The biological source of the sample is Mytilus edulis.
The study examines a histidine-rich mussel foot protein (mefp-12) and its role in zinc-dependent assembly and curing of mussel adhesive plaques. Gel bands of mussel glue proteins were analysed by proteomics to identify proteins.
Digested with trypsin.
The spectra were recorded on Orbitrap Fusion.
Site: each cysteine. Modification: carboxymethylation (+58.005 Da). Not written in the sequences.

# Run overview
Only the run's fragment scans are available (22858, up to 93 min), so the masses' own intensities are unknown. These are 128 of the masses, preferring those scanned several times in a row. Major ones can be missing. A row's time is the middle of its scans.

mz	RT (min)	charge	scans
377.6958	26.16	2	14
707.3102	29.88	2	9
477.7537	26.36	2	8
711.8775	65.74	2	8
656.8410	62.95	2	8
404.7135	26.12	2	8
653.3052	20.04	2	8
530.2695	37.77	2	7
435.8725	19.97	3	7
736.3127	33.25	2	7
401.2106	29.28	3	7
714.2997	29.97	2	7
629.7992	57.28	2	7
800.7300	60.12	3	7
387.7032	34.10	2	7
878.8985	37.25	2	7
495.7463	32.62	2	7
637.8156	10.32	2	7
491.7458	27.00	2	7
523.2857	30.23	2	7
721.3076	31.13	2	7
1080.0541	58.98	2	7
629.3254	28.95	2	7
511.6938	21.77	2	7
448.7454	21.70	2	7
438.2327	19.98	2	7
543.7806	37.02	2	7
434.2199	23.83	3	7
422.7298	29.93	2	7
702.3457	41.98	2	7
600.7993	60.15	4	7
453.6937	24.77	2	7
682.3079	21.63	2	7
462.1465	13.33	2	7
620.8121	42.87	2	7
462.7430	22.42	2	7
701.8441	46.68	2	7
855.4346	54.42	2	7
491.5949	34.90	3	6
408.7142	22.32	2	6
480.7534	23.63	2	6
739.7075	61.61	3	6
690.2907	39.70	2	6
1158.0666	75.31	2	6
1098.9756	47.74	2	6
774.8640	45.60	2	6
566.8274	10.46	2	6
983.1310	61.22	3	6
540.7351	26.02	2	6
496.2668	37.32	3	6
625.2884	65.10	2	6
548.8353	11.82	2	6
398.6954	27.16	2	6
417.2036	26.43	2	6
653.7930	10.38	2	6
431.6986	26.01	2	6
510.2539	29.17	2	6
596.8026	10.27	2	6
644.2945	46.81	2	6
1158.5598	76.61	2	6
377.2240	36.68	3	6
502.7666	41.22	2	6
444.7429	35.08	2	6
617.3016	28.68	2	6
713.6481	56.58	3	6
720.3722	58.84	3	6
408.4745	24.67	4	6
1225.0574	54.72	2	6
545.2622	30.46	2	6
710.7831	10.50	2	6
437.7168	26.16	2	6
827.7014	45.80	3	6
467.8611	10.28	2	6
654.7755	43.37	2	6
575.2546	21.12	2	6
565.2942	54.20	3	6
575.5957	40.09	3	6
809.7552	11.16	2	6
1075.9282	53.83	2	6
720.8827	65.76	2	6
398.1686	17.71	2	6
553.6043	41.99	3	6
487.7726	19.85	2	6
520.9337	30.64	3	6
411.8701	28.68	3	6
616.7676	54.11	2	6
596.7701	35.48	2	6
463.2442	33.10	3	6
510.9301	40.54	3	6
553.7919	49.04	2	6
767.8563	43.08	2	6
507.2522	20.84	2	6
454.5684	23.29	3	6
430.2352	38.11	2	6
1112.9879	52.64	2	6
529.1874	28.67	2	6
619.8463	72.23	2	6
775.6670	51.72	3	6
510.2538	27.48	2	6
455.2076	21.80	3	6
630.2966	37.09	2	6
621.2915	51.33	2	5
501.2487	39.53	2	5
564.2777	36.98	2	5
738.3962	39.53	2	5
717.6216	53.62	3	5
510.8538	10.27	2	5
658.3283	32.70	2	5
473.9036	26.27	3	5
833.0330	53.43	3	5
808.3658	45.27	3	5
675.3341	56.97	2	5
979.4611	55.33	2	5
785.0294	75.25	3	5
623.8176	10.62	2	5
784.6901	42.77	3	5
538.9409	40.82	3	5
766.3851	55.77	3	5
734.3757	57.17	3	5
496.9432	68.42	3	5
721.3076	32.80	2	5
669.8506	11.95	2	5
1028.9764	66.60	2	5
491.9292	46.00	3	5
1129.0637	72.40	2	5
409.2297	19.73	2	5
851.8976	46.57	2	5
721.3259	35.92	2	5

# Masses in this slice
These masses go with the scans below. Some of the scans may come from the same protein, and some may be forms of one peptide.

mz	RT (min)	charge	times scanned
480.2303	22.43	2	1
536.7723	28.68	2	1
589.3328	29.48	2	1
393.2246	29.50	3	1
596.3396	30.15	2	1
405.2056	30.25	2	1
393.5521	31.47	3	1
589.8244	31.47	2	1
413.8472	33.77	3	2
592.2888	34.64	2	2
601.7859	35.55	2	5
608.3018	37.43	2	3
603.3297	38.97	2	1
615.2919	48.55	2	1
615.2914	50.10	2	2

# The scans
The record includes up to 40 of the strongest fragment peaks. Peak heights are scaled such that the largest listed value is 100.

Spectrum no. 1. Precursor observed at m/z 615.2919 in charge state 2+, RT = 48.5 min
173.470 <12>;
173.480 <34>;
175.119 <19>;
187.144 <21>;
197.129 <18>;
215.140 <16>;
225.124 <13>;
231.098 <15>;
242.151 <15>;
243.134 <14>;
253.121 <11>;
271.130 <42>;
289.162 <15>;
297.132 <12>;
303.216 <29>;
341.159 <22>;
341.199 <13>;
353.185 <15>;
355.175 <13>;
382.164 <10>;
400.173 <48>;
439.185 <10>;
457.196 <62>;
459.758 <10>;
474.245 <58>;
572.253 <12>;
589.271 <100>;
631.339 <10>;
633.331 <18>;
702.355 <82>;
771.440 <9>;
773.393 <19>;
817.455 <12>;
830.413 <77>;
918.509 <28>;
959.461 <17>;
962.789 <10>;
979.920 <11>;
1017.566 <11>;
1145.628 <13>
Fragment annotation: 175.12 = y1 +R, 289.16 = y2 +N, 474.25 = y4 +NA, 589.27 = y5 +D, 702.36 = y6 +L, 773.39 = y7 +A, 830.41 = y8 +G, 959.46 = y9 +E, 271.13 = b2 +[+27.9949]-EL, 400.17 = b3 +E, 457.20 = b4 +G, 253.12 = b2-H2O, 382.16 = b3-H2O, 439.19 = b4-H2O, 243.13 = a2, 242.15 = internal GAL
Candidate: [+27.9949]-ELEGALDNANR
Probability correct: 0.90
From: Paramyosin (MEDL_24660, A0A8S3RM96)

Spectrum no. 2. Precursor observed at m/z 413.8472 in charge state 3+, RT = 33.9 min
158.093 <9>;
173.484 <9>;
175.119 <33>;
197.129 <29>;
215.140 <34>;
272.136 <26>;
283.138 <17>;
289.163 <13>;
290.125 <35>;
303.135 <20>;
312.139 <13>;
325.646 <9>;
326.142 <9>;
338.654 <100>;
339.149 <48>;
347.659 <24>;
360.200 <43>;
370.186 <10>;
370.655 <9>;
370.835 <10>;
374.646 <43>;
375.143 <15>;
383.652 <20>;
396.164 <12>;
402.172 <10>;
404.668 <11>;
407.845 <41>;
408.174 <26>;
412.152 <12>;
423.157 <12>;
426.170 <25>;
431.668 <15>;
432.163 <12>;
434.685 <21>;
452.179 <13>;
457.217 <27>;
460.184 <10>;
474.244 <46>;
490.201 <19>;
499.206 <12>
Against scan 1, this peptide measures about 9.95 Da heavier. Recurring here: that scan's y1, y2 and y4.
Fragment annotation: 175.12 = y1 +R, 289.16 = y2 +N, 360.20 = y3 +A, 474.24 = y4 +N, 370.66 = y6^2 +LD[+37.9469], 434.69 = y8^2 +GA, 290.13 = y8^3, 499.21 = y9^2 +E, 370.84 = y10^3 +L, 158.09 = y1-NH3, 272.14 = y2-NH3, 457.22 = y4-NH3, 426.17 = y8-NH3^2, 490.20 = y9-H2O^2, 215.14 = a2, 407.85 = p-H2O^3, 408.17 = p-NH3^3
Candidate: ELEGALDNANR with a calcium ion in place of two protons (+37.947 Da); the site is not settled
Probability correct: 0.90
From: Paramyosin (MEDL_24660, A0A8S3RM96)

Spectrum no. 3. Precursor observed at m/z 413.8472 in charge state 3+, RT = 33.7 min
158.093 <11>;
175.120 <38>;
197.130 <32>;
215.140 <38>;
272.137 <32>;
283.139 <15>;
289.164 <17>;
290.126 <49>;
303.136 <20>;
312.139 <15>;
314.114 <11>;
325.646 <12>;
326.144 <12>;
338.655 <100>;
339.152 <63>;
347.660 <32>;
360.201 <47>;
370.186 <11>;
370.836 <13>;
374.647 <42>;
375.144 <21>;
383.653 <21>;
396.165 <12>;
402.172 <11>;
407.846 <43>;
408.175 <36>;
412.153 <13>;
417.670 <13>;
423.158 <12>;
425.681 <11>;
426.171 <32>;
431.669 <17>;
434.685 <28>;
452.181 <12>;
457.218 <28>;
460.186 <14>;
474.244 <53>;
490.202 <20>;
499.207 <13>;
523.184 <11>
The same precursor as scan 2 and at about the same time. The peaks in common include that scan's y1, y2, y3, y4, y8^2, y8^3, y9^2 and y10^3.
Fragment annotation: 175.12 = y1 +R, 289.16 = y2 +N, 360.20 = y3 +A, 474.24 = y4 +N, 314.11 = y5^2 +D[+37.9469], 434.69 = y8^2 +GAL, 290.13 = y8^3, 499.21 = y9^2 +E, 370.84 = y10^3 +L, 158.09 = y1-NH3, 272.14 = y2-NH3, 457.22 = y4-NH3, 425.68 = y8-H2O^2, 426.17 = y8-NH3^2, 490.20 = y9-H2O^2, 215.14 = a2, 407.85 = p-H2O^3, 408.18 = p-NH3^3
Candidate: ELEGALDNANR, carrying a calcium ion in place of two protons (+37.947 Da) at an undetermined site
Probability correct: 0.90
From: Paramyosin (MEDL_24660, A0A8S3RM96)

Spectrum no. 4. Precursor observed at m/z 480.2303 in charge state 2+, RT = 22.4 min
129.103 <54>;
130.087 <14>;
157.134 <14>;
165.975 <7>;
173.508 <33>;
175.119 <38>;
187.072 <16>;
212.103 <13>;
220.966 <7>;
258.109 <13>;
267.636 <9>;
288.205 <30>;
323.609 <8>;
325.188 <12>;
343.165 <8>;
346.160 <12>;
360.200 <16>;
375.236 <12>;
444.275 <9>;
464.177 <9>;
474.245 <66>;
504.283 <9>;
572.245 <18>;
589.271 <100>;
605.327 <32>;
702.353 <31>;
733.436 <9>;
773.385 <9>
Relative to scan 1, this peptide measures about 270.12 Da lighter. Recurring here: scan 1's y1, y4, y5, y6 and y7. Moved by the same mass: scan 1's b4 to 187.07 (b2 here).
Fragment annotation: 175.12 = y1 +R, 360.20 = y3 +AN, 474.25 = y4 +N, 589.27 = y5 +D, 702.35 = y6 +L, 773.39 = y7 +A, 187.07 = b2 +EG, 258.11 = b3 +A, 572.25 = y5-NH3, 343.17 = y6-NH3^2
Candidate: EGALDNANR
Probability correct: 0.99
From: Paramyosin (MEDL_24660, A0A8S3RM96)

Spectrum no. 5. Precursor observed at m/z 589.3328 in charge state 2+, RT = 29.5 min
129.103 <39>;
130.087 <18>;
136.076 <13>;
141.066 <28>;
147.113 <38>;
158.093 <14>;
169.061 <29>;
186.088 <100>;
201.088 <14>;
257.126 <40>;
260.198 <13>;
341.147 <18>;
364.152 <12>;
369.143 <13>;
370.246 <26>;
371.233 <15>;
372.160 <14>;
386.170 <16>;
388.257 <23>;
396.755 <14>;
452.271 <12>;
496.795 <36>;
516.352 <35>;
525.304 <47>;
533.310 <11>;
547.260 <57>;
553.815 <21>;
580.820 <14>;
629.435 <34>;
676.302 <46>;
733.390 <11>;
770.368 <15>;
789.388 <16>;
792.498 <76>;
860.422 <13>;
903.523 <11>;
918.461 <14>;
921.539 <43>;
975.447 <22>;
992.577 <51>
Fragment annotation: 147.11 = y1 +K, 260.20 = y2 +I, 388.26 = y3 +Q, 516.35 = y4 +K, 629.44 = y5 +L, 792.50 = y6 +Y, 396.76 = y6^2, 921.54 = y7 +E, 992.58 = y8 +A, 496.80 = y8^2, 553.82 = y9^2 +N, 186.09 = b2 +AN, 257.13 = b3 +A, 386.17 = b4 +E, 129.10 = y1-H2O, 130.09 = y1-NH3, 370.25 = y3-H2O, 371.23 = y3-NH3, 452.27 = y7-H2O^2, 169.06 = b2-NH3, 369.14 = b4-NH3, 158.09 = a2, 580.82 = p-NH3^2, 201.09 = internal AE, 364.15 = internal AEY, 533.31 = internal YLKQ, 136.08 = immonium Y
Candidate: ANAEYLKQIK
Probability correct: 0.99
From: Paramyosin (MEDL_24660, A0A8S3RM96)

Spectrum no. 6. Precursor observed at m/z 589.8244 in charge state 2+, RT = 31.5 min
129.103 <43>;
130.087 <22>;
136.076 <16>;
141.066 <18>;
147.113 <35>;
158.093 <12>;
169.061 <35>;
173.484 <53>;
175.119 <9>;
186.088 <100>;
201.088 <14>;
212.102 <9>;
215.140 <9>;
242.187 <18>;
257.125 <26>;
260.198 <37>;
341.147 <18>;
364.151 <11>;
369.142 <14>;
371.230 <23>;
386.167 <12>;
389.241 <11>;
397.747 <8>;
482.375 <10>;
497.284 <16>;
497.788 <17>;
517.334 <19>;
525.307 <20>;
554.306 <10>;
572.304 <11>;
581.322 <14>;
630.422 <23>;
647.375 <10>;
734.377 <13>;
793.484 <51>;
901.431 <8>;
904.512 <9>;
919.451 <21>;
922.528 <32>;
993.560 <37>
Relative to scan 5, this peptide measures about 0.98 Da heavier. The peaks in common include that scan's b2, b3, b4, y1 and y2. Shifted by that mass: scan 5's y3 to 389.24, y4 to 517.33, y5 to 630.42, y6 to 793.48, y7 to 922.53.
Fragment annotation: 147.11 = y1 +K, 260.20 = y2 +I, 389.24 = y3 +Q[+0.9840], 517.33 = y4 +K, 630.42 = y5 +L, 793.48 = y6 +Y, 922.53 = y7 +E, 993.56 = y8 +A, 497.28 = y8^2, 554.31 = y9^2 +N, 186.09 = b2 +AN, 257.13 = b3 +A, 386.17 = b4 +E, 919.45 = b8, 129.10 = y1-H2O, 130.09 = y1-NH3, 242.19 = y2-H2O, 371.23 = y3-H2O, 904.51 = y7-H2O, 169.06 = b2-NH3, 369.14 = b4-NH3, 158.09 = a2, 201.09 = internal AE, 364.15 = internal AEY, 136.08 = immonium Y, 497.79 = y8^2 13C
Candidate: ANAEYLKQ[+0.9840]IK
Probability correct: 0.99
From: Paramyosin (MEDL_24660, A0A8S3RM96)

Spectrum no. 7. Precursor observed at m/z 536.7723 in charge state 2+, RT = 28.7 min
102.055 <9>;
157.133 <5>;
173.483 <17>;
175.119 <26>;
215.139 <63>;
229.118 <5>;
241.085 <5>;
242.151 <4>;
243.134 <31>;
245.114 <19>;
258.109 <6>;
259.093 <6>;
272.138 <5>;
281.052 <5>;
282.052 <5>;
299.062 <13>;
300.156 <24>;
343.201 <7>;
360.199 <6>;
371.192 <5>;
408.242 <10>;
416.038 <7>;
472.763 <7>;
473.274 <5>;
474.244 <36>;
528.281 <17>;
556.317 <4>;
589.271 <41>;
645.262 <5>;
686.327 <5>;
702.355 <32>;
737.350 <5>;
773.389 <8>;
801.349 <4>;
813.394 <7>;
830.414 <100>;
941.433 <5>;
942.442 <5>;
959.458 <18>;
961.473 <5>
Relative to scan 4, the neutral mass is about 113.08 Da heavier. The peaks in common include that scan's y1, y3, y4, y5, y6 and y7. Shifted by that mass: that scan's b2 to 300.16 (b3 here), b3 to 371.19 (b4 here).
Fragment annotation: 175.12 = y1 +R, 360.20 = y3 +AN, 474.24 = y4 +N, 589.27 = y5 +D, 702.36 = y6 +L, 773.39 = y7 +A, 830.41 = y8 +G, 959.46 = y9 +E, 243.13 = b2 +LE, 300.16 = b3 +G, 371.19 = b4 +A, 272.14 = y2-NH3, 813.39 = y8-NH3, 215.14 = a2, 343.20 = a4, 229.12 = internal LD, 242.15 = internal GAL, 258.11 = internal EGA, 102.06 = immonium E
Candidate: LEGALDNANR
Probability correct: 0.99
From: Paramyosin (MEDL_24660, A0A8S3RM96)

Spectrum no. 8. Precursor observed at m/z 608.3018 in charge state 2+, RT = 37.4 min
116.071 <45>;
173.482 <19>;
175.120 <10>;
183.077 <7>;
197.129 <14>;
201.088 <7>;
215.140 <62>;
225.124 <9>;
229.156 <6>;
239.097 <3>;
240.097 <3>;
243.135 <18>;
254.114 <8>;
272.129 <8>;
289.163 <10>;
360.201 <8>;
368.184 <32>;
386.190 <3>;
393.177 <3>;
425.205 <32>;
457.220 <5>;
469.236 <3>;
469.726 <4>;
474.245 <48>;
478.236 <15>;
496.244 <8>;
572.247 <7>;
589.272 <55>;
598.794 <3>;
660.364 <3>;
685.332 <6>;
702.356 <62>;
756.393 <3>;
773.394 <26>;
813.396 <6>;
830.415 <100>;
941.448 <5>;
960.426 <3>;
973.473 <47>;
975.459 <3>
Compared with scan 1, this peptide measures about 13.98 Da lighter. Recurring here: scan 1's y1, y2, y4, y5, y6, y7 and y8. Moved by the same mass: that scan's b3 to 386.19.
Fragment annotation: 175.12 = y1 +R, 289.16 = y2 +N, 360.20 = y3 +A, 474.25 = y4 +N, 589.27 = y5 +D, 702.36 = y6 +L, 773.39 = y7 +A, 830.42 = y8 +G, 973.47 = y9 +E[+14.0157], 243.14 = b2 +EL, 386.19 = b3 +E[+14.0157], 457.22 = y4-NH3, 572.25 = y5-NH3, 685.33 = y6-NH3, 813.40 = y8-NH3, 478.24 = y9-H2O^2, 225.12 = b2-H2O, 368.18 = b3-H2O, 425.21 = b4-H2O, 496.24 = b5-H2O, 215.14 = a2, 183.08 = internal E[+14.0157]G-H2O, 201.09 = internal E[+14.0157]G
Candidate: ELE[+14.0157]GALDNANR
Probability correct: 0.90
From: Paramyosin (MEDL_24660, A0A8S3RM96)

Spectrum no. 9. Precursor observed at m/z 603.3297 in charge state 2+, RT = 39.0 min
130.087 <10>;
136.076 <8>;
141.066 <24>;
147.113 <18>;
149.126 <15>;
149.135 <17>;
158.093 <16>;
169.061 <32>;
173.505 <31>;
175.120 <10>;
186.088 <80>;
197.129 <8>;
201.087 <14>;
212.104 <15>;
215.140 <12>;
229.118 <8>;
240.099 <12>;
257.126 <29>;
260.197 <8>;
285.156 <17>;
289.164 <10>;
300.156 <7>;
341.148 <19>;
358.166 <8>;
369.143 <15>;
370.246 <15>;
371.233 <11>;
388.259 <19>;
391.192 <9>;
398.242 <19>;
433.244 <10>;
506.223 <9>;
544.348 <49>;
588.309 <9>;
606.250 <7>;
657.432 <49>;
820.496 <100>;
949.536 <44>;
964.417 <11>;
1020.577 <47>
Relative to scan 5, this peptide measures about 27.99 Da heavier. Shared peaks include that scan's b2, b3, y1, y2 and y3. Moved by the same mass: that scan's y4 to 544.35, y5 to 657.43, y6 to 820.50, y7 to 949.54, y8 to 1020.58.
Fragment annotation: 147.11 = y1 +K, 260.20 = y2 +I, 388.26 = y3 +Q, 544.35 = y4 +K[+27.9949], 657.43 = y5 +L, 820.50 = y6 +Y, 949.54 = y7 +E, 1020.58 = y8 +A, 186.09 = b2 +AN, 257.13 = b3 +A, 130.09 = y1-NH3, 370.25 = y3-H2O, 371.23 = y3-NH3, 169.06 = b2-NH3, 240.10 = b3-NH3, 369.14 = b4-NH3, 158.09 = a2, 201.09 = internal AE, 285.16 = internal K[+27.9949]Q, 398.24 = internal LK[+27.9949]Q, 433.24 = internal YLK[+27.9949], 136.08 = immonium Y
Candidate: ANAEYLK[+27.9949]QIK
Probability correct: 0.90
From: Paramyosin (MEDL_24660, A0A8S3RM96)

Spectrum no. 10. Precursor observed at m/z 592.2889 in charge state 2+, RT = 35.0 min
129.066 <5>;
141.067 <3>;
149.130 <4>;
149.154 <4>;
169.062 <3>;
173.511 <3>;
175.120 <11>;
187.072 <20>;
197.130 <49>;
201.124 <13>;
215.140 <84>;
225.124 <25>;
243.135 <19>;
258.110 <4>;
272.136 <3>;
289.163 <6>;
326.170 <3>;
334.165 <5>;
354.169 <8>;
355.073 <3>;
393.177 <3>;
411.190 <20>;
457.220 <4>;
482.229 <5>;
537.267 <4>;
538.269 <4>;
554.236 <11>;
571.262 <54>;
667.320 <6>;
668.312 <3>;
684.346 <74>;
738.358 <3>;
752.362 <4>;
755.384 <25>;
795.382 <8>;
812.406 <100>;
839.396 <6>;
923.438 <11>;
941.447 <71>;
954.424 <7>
Relative to scan 8, this peptide measures about 32.03 Da lighter. The peaks in common include that scan's b2, y1 and y2. Moved by the same mass: scan 8's y9 to 941.45.
Fragment annotation: 175.12 = y1 +R, 289.16 = y2 +N, 571.26 = y5 +D[-18.0106]NA, 684.35 = y6 +L, 755.38 = y7 +A, 812.41 = y8 +G, 941.45 = y9 +E, 243.14 = b2 +EL, 272.14 = y2-NH3, 457.22 = y4-NH3, 554.24 = y5-NH3, 667.32 = y6-NH3, 334.17 = y6-NH3^2, 738.36 = y7-NH3, 795.38 = y8-NH3, 923.44 = y9-H2O, 225.12 = b2-H2O, 354.17 = b3-H2O, 411.19 = b4-H2O, 482.23 = b5-H2O, 215.14 = a2, 129.07 = internal GA, 169.06 = internal EG-H2O, 187.07 = internal EG, 258.11 = internal EGA
Candidate: ELEGALD[-18.0106]NANR
Probability correct: 0.90
From: Paramyosin (MEDL_24660, A0A8S3RM96)

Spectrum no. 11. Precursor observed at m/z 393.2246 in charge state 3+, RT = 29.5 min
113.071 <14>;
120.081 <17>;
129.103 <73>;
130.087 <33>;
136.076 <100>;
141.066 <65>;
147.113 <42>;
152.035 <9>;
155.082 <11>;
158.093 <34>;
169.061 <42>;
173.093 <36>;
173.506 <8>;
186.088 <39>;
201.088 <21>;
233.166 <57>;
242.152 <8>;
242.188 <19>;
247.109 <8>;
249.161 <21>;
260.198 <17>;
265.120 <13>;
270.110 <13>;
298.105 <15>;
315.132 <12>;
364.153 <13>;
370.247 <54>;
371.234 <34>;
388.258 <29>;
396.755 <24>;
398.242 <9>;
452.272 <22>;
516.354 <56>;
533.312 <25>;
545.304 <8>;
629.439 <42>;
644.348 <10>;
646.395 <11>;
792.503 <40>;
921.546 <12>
The same neutral mass as scan 5, in a different charge state and at about the same time. Shared peaks include that scan's y1, y2, y3, y4, y5, y6, y6^2 and y7.
Fragment annotation: 147.11 = y1 +K, 260.20 = y2 +I, 388.26 = y3 +Q, 516.35 = y4 +K, 629.44 = y5 +L, 792.50 = y6 +Y, 396.76 = y6^2, 921.55 = y7 +E, 186.09 = b2 +AN, 129.10 = y1-H2O, 130.09 = y1-NH3, 242.19 = y2-H2O, 370.25 = y3-H2O, 371.23 = y3-NH3, 452.27 = y7-H2O^2, 545.30 = y9-NH3^2, 169.06 = b2-NH3, 158.09 = a2, 173.09 = internal AE-CO, 201.09 = internal AE, 242.15 = internal QI, 315.13 = internal NAE, 364.15 = internal AEY, 533.31 = internal YLKQ, 136.08 = immonium Y
Candidate: ANAEYLKQIK
Probability correct: 0.99
From: Paramyosin (MEDL_24660, A0A8S3RM96)

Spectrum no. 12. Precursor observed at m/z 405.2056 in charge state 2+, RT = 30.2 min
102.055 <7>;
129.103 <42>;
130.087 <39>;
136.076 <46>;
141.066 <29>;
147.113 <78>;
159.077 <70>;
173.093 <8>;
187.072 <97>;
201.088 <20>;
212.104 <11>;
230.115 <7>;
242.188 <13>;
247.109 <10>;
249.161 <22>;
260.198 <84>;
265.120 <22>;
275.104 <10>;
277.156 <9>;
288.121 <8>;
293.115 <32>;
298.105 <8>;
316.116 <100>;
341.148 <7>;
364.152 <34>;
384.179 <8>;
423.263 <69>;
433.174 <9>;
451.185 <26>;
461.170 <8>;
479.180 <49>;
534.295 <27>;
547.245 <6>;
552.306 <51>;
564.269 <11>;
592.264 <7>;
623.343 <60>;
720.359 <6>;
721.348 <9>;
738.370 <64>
Fragment annotation: 147.11 = y1 +K, 260.20 = y2 +L, 423.26 = y3 +Y, 552.31 = y4 +E, 623.34 = y5 +A, 738.37 = y6 +N[+0.9840], 187.07 = b2 +AN[+0.9840], 129.10 = y1-H2O, 130.09 = y1-NH3, 242.19 = y2-H2O, 534.30 = y4-H2O, 720.36 = y6-H2O, 721.35 = y6-NH3, 159.08 = a2, 230.12 = a3, 173.09 = internal AE-CO, 201.09 = internal AE, 249.16 = internal YL-CO, 265.12 = internal EY-CO, 275.10 = internal EY-H2O, 277.16 = internal YL, 293.12 = internal EY, 298.11 = internal N[+0.9840]AE-H2O, 316.12 = internal N[+0.9840]AE, 364.15 = internal AEY, 479.18 = internal N[+0.9840]AEY, 102.06 = immonium E, 136.08 = immonium Y
Candidate: AN[+0.9840]AEYLK
Probability correct: 0.99
From: Paramyosin (MEDL_24660, A0A8S3RM96)

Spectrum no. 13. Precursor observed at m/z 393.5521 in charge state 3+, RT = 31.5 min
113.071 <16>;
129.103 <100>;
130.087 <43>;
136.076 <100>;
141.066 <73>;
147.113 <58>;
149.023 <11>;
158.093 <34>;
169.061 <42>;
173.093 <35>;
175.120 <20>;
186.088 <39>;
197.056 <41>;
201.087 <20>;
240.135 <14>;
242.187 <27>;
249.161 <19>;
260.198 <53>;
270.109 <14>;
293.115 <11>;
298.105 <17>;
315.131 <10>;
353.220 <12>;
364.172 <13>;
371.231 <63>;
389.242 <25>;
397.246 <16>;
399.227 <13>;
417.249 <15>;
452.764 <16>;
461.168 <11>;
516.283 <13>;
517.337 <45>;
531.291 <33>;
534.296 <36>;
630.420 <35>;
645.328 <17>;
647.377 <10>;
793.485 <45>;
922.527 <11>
Same neutral mass as scan 6, at another charge and at about the same time. Recurring here: scan 6's b2, y1, y2, y3, y4, y5, y6 and y7.
Fragment annotation: 147.11 = y1 +K, 260.20 = y2 +I, 389.24 = y3 +Q[+0.9840], 517.34 = y4 +K, 630.42 = y5 +L, 793.49 = y6 +Y, 397.25 = y6^2, 922.53 = y7 +E, 186.09 = b2 +AN, 129.10 = y1-H2O, 130.09 = y1-NH3, 242.19 = y2-H2O, 371.23 = y3-H2O, 452.76 = y7-H2O^2, 169.06 = b2-NH3, 158.09 = a2, 173.09 = internal AE-CO, 201.09 = internal AE, 293.12 = internal EY, 315.13 = internal NAE, 534.30 = internal EYLK, 136.08 = immonium Y
Candidate: ANAEYLKQ[+0.9840]IK
Probability correct: 0.99
From: Paramyosin (MEDL_24660, A0A8S3RM96)

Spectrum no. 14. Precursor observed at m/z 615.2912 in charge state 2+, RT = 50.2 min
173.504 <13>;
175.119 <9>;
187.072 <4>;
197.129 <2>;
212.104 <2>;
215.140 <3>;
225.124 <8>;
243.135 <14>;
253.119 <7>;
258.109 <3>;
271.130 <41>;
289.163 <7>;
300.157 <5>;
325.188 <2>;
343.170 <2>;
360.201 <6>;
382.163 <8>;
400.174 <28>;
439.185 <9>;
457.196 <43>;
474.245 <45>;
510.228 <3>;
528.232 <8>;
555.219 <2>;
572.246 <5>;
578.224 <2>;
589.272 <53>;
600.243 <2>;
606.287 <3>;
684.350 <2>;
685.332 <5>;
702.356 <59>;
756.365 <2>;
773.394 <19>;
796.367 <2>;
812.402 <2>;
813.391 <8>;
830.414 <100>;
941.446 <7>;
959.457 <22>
The same precursor as scan 1, but 2 min later. Recurring here: that scan's y1, y2, y4, y5, y6, y7, y8 and y9.
Fragment annotation: 175.12 = y1 +R, 289.16 = y2 +N, 360.20 = y3 +A, 474.25 = y4 +N, 589.27 = y5 +D, 702.36 = y6 +L, 773.39 = y7 +A, 830.41 = y8 +G, 959.46 = y9 +E, 271.13 = b2 +[+27.9949]-EL, 400.17 = b3 +E, 457.20 = b4 +G, 528.23 = b5 +A, 343.17 = y3-NH3, 572.25 = y5-NH3, 684.35 = y6-H2O, 685.33 = y6-NH3, 756.37 = y7-NH3, 812.40 = y8-H2O, 813.39 = y8-NH3, 941.45 = y9-H2O, 253.12 = b2-H2O, 382.16 = b3-H2O, 439.19 = b4-H2O, 243.14 = a2, 606.29 = p-H2O^2, 187.07 = internal EG, 258.11 = internal EGA, 300.16 = internal LEG
Candidate: [+27.9949]-ELEGALDNANR
Probability correct: 0.90
From: Paramyosin (MEDL_24660, A0A8S3RM96)

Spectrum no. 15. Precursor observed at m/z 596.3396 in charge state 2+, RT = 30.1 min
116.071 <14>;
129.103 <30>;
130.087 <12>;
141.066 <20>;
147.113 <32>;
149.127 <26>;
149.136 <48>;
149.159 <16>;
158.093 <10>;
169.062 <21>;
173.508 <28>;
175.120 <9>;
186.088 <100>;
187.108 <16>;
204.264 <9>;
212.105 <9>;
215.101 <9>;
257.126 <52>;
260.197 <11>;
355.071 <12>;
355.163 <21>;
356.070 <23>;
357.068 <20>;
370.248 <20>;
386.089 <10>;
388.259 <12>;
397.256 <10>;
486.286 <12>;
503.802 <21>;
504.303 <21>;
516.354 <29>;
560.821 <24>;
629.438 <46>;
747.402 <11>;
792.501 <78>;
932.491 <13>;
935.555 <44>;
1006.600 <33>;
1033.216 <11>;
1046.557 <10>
Against scan 11, this peptide measures about 14.01 Da heavier. Recurring here: that scan's b2, y1, y2, y3, y4, y5 and y6. Moved by the same mass: scan 11's y7 to 935.56.
Fragment annotation: 147.11 = y1 +K, 260.20 = y2 +I, 388.26 = y3 +Q, 516.35 = y4 +K, 629.44 = y5 +L, 792.50 = y6 +Y, 935.56 = y7 +E[+14.0157], 1006.60 = y8 +A, 503.80 = y8^2, 560.82 = y9^2 +N, 186.09 = b2 +AN, 257.13 = b3 +A, 932.49 = b8, 129.10 = y1-H2O, 130.09 = y1-NH3, 370.25 = y3-H2O, 169.06 = b2-NH3, 158.09 = a2, 504.30 = y8^2 13C
Candidate: ANAE[+14.0157]YLKQIK
Probability correct: 0.90
From: Paramyosin (MEDL_24660, A0A8S3RM96)

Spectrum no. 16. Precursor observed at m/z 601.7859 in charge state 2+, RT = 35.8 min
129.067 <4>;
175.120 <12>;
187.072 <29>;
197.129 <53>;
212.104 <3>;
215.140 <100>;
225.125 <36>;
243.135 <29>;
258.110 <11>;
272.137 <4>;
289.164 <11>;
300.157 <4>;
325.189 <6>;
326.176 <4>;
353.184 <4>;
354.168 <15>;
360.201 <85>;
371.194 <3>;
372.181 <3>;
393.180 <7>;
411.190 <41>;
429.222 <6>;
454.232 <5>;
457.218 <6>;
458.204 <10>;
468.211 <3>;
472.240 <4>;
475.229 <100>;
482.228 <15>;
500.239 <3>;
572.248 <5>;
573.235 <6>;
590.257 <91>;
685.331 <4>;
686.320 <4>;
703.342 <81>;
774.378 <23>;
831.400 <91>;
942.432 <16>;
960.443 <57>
Against scan 8, this peptide measures about 13.03 Da lighter. Shared peaks include scan 8's b2, y1, y2 and y3. Moved by the same mass: that scan's y9 to 960.44.
Fragment annotation: 175.12 = y1 +R, 289.16 = y2 +N, 360.20 = y3 +A, 475.23 = y4 +N[+0.9840], 590.26 = y5 +D, 703.34 = y6 +L, 774.38 = y7 +A, 831.40 = y8 +G, 960.44 = y9 +E, 243.14 = b2 +EL, 372.18 = b3 +E, 500.24 = b5 +GA, 272.14 = y2-NH3, 457.22 = y4-H2O, 458.20 = y4-NH3, 572.25 = y5-H2O, 573.24 = y5-NH3, 685.33 = y6-H2O, 686.32 = y6-NH3, 942.43 = y9-H2O, 225.13 = b2-H2O, 354.17 = b3-H2O, 411.19 = b4-H2O, 482.23 = b5-H2O, 215.14 = a2, 472.24 = a5, 129.07 = internal GA, 187.07 = internal EG, 258.11 = internal EGA, 300.16 = internal LEG, 371.19 = internal LEGA
Candidate: ELEGALDN[+0.9840]ANR
Probability correct: 0.99
From: Paramyosin (MEDL_24660, A0A8S3RM96)

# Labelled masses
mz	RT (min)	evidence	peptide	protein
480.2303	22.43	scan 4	EGALDNANR	Paramyosin (A0A8S3RM96)
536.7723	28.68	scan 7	LEGALDNANR	Paramyosin (A0A8S3RM96)
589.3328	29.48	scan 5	ANAEYLKQIK	Paramyosin (A0A8S3RM96)
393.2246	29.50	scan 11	ANAEYLKQIK	Paramyosin (A0A8S3RM96)
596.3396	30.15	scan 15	ANAE[+14.0157]YLKQIK	Paramyosin (A0A8S3RM96)
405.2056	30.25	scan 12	AN[+0.9840]AEYLK	Paramyosin (A0A8S3RM96)
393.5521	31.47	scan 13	ANAEYLKQ[+0.9840]IK	Paramyosin (A0A8S3RM96)
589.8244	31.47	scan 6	ANAEYLKQ[+0.9840]IK	Paramyosin (A0A8S3RM96)
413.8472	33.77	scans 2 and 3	ELEGALDNANR with a calcium ion in place of two protons (+37.947 Da); the site is not settled	Paramyosin (A0A8S3RM96)
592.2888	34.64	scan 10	ELEGALD[-18.0106]NANR	Paramyosin (A0A8S3RM96)
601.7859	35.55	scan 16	ELEGALDN[+0.9840]ANR	Paramyosin (A0A8S3RM96)
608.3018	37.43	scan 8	ELE[+14.0157]GALDNANR	Paramyosin (A0A8S3RM96)
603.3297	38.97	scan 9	ANAEYLK[+27.9949]QIK	Paramyosin (A0A8S3RM96)
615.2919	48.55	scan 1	[+27.9949]-ELEGALDNANR	Paramyosin (A0A8S3RM96)
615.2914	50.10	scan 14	[+27.9949]-ELEGALDNANR	Paramyosin (A0A8S3RM96)

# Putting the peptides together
- Scans 1, 2, 3, 4, 5, 6, 7, 8, 9, 10, 11, 12, 13, 14, 15 and 16: 5 peptides of Paramyosin (MEDL_24660, A0A8S3RM96). These scans cover residues 551-571 of its 869 residues.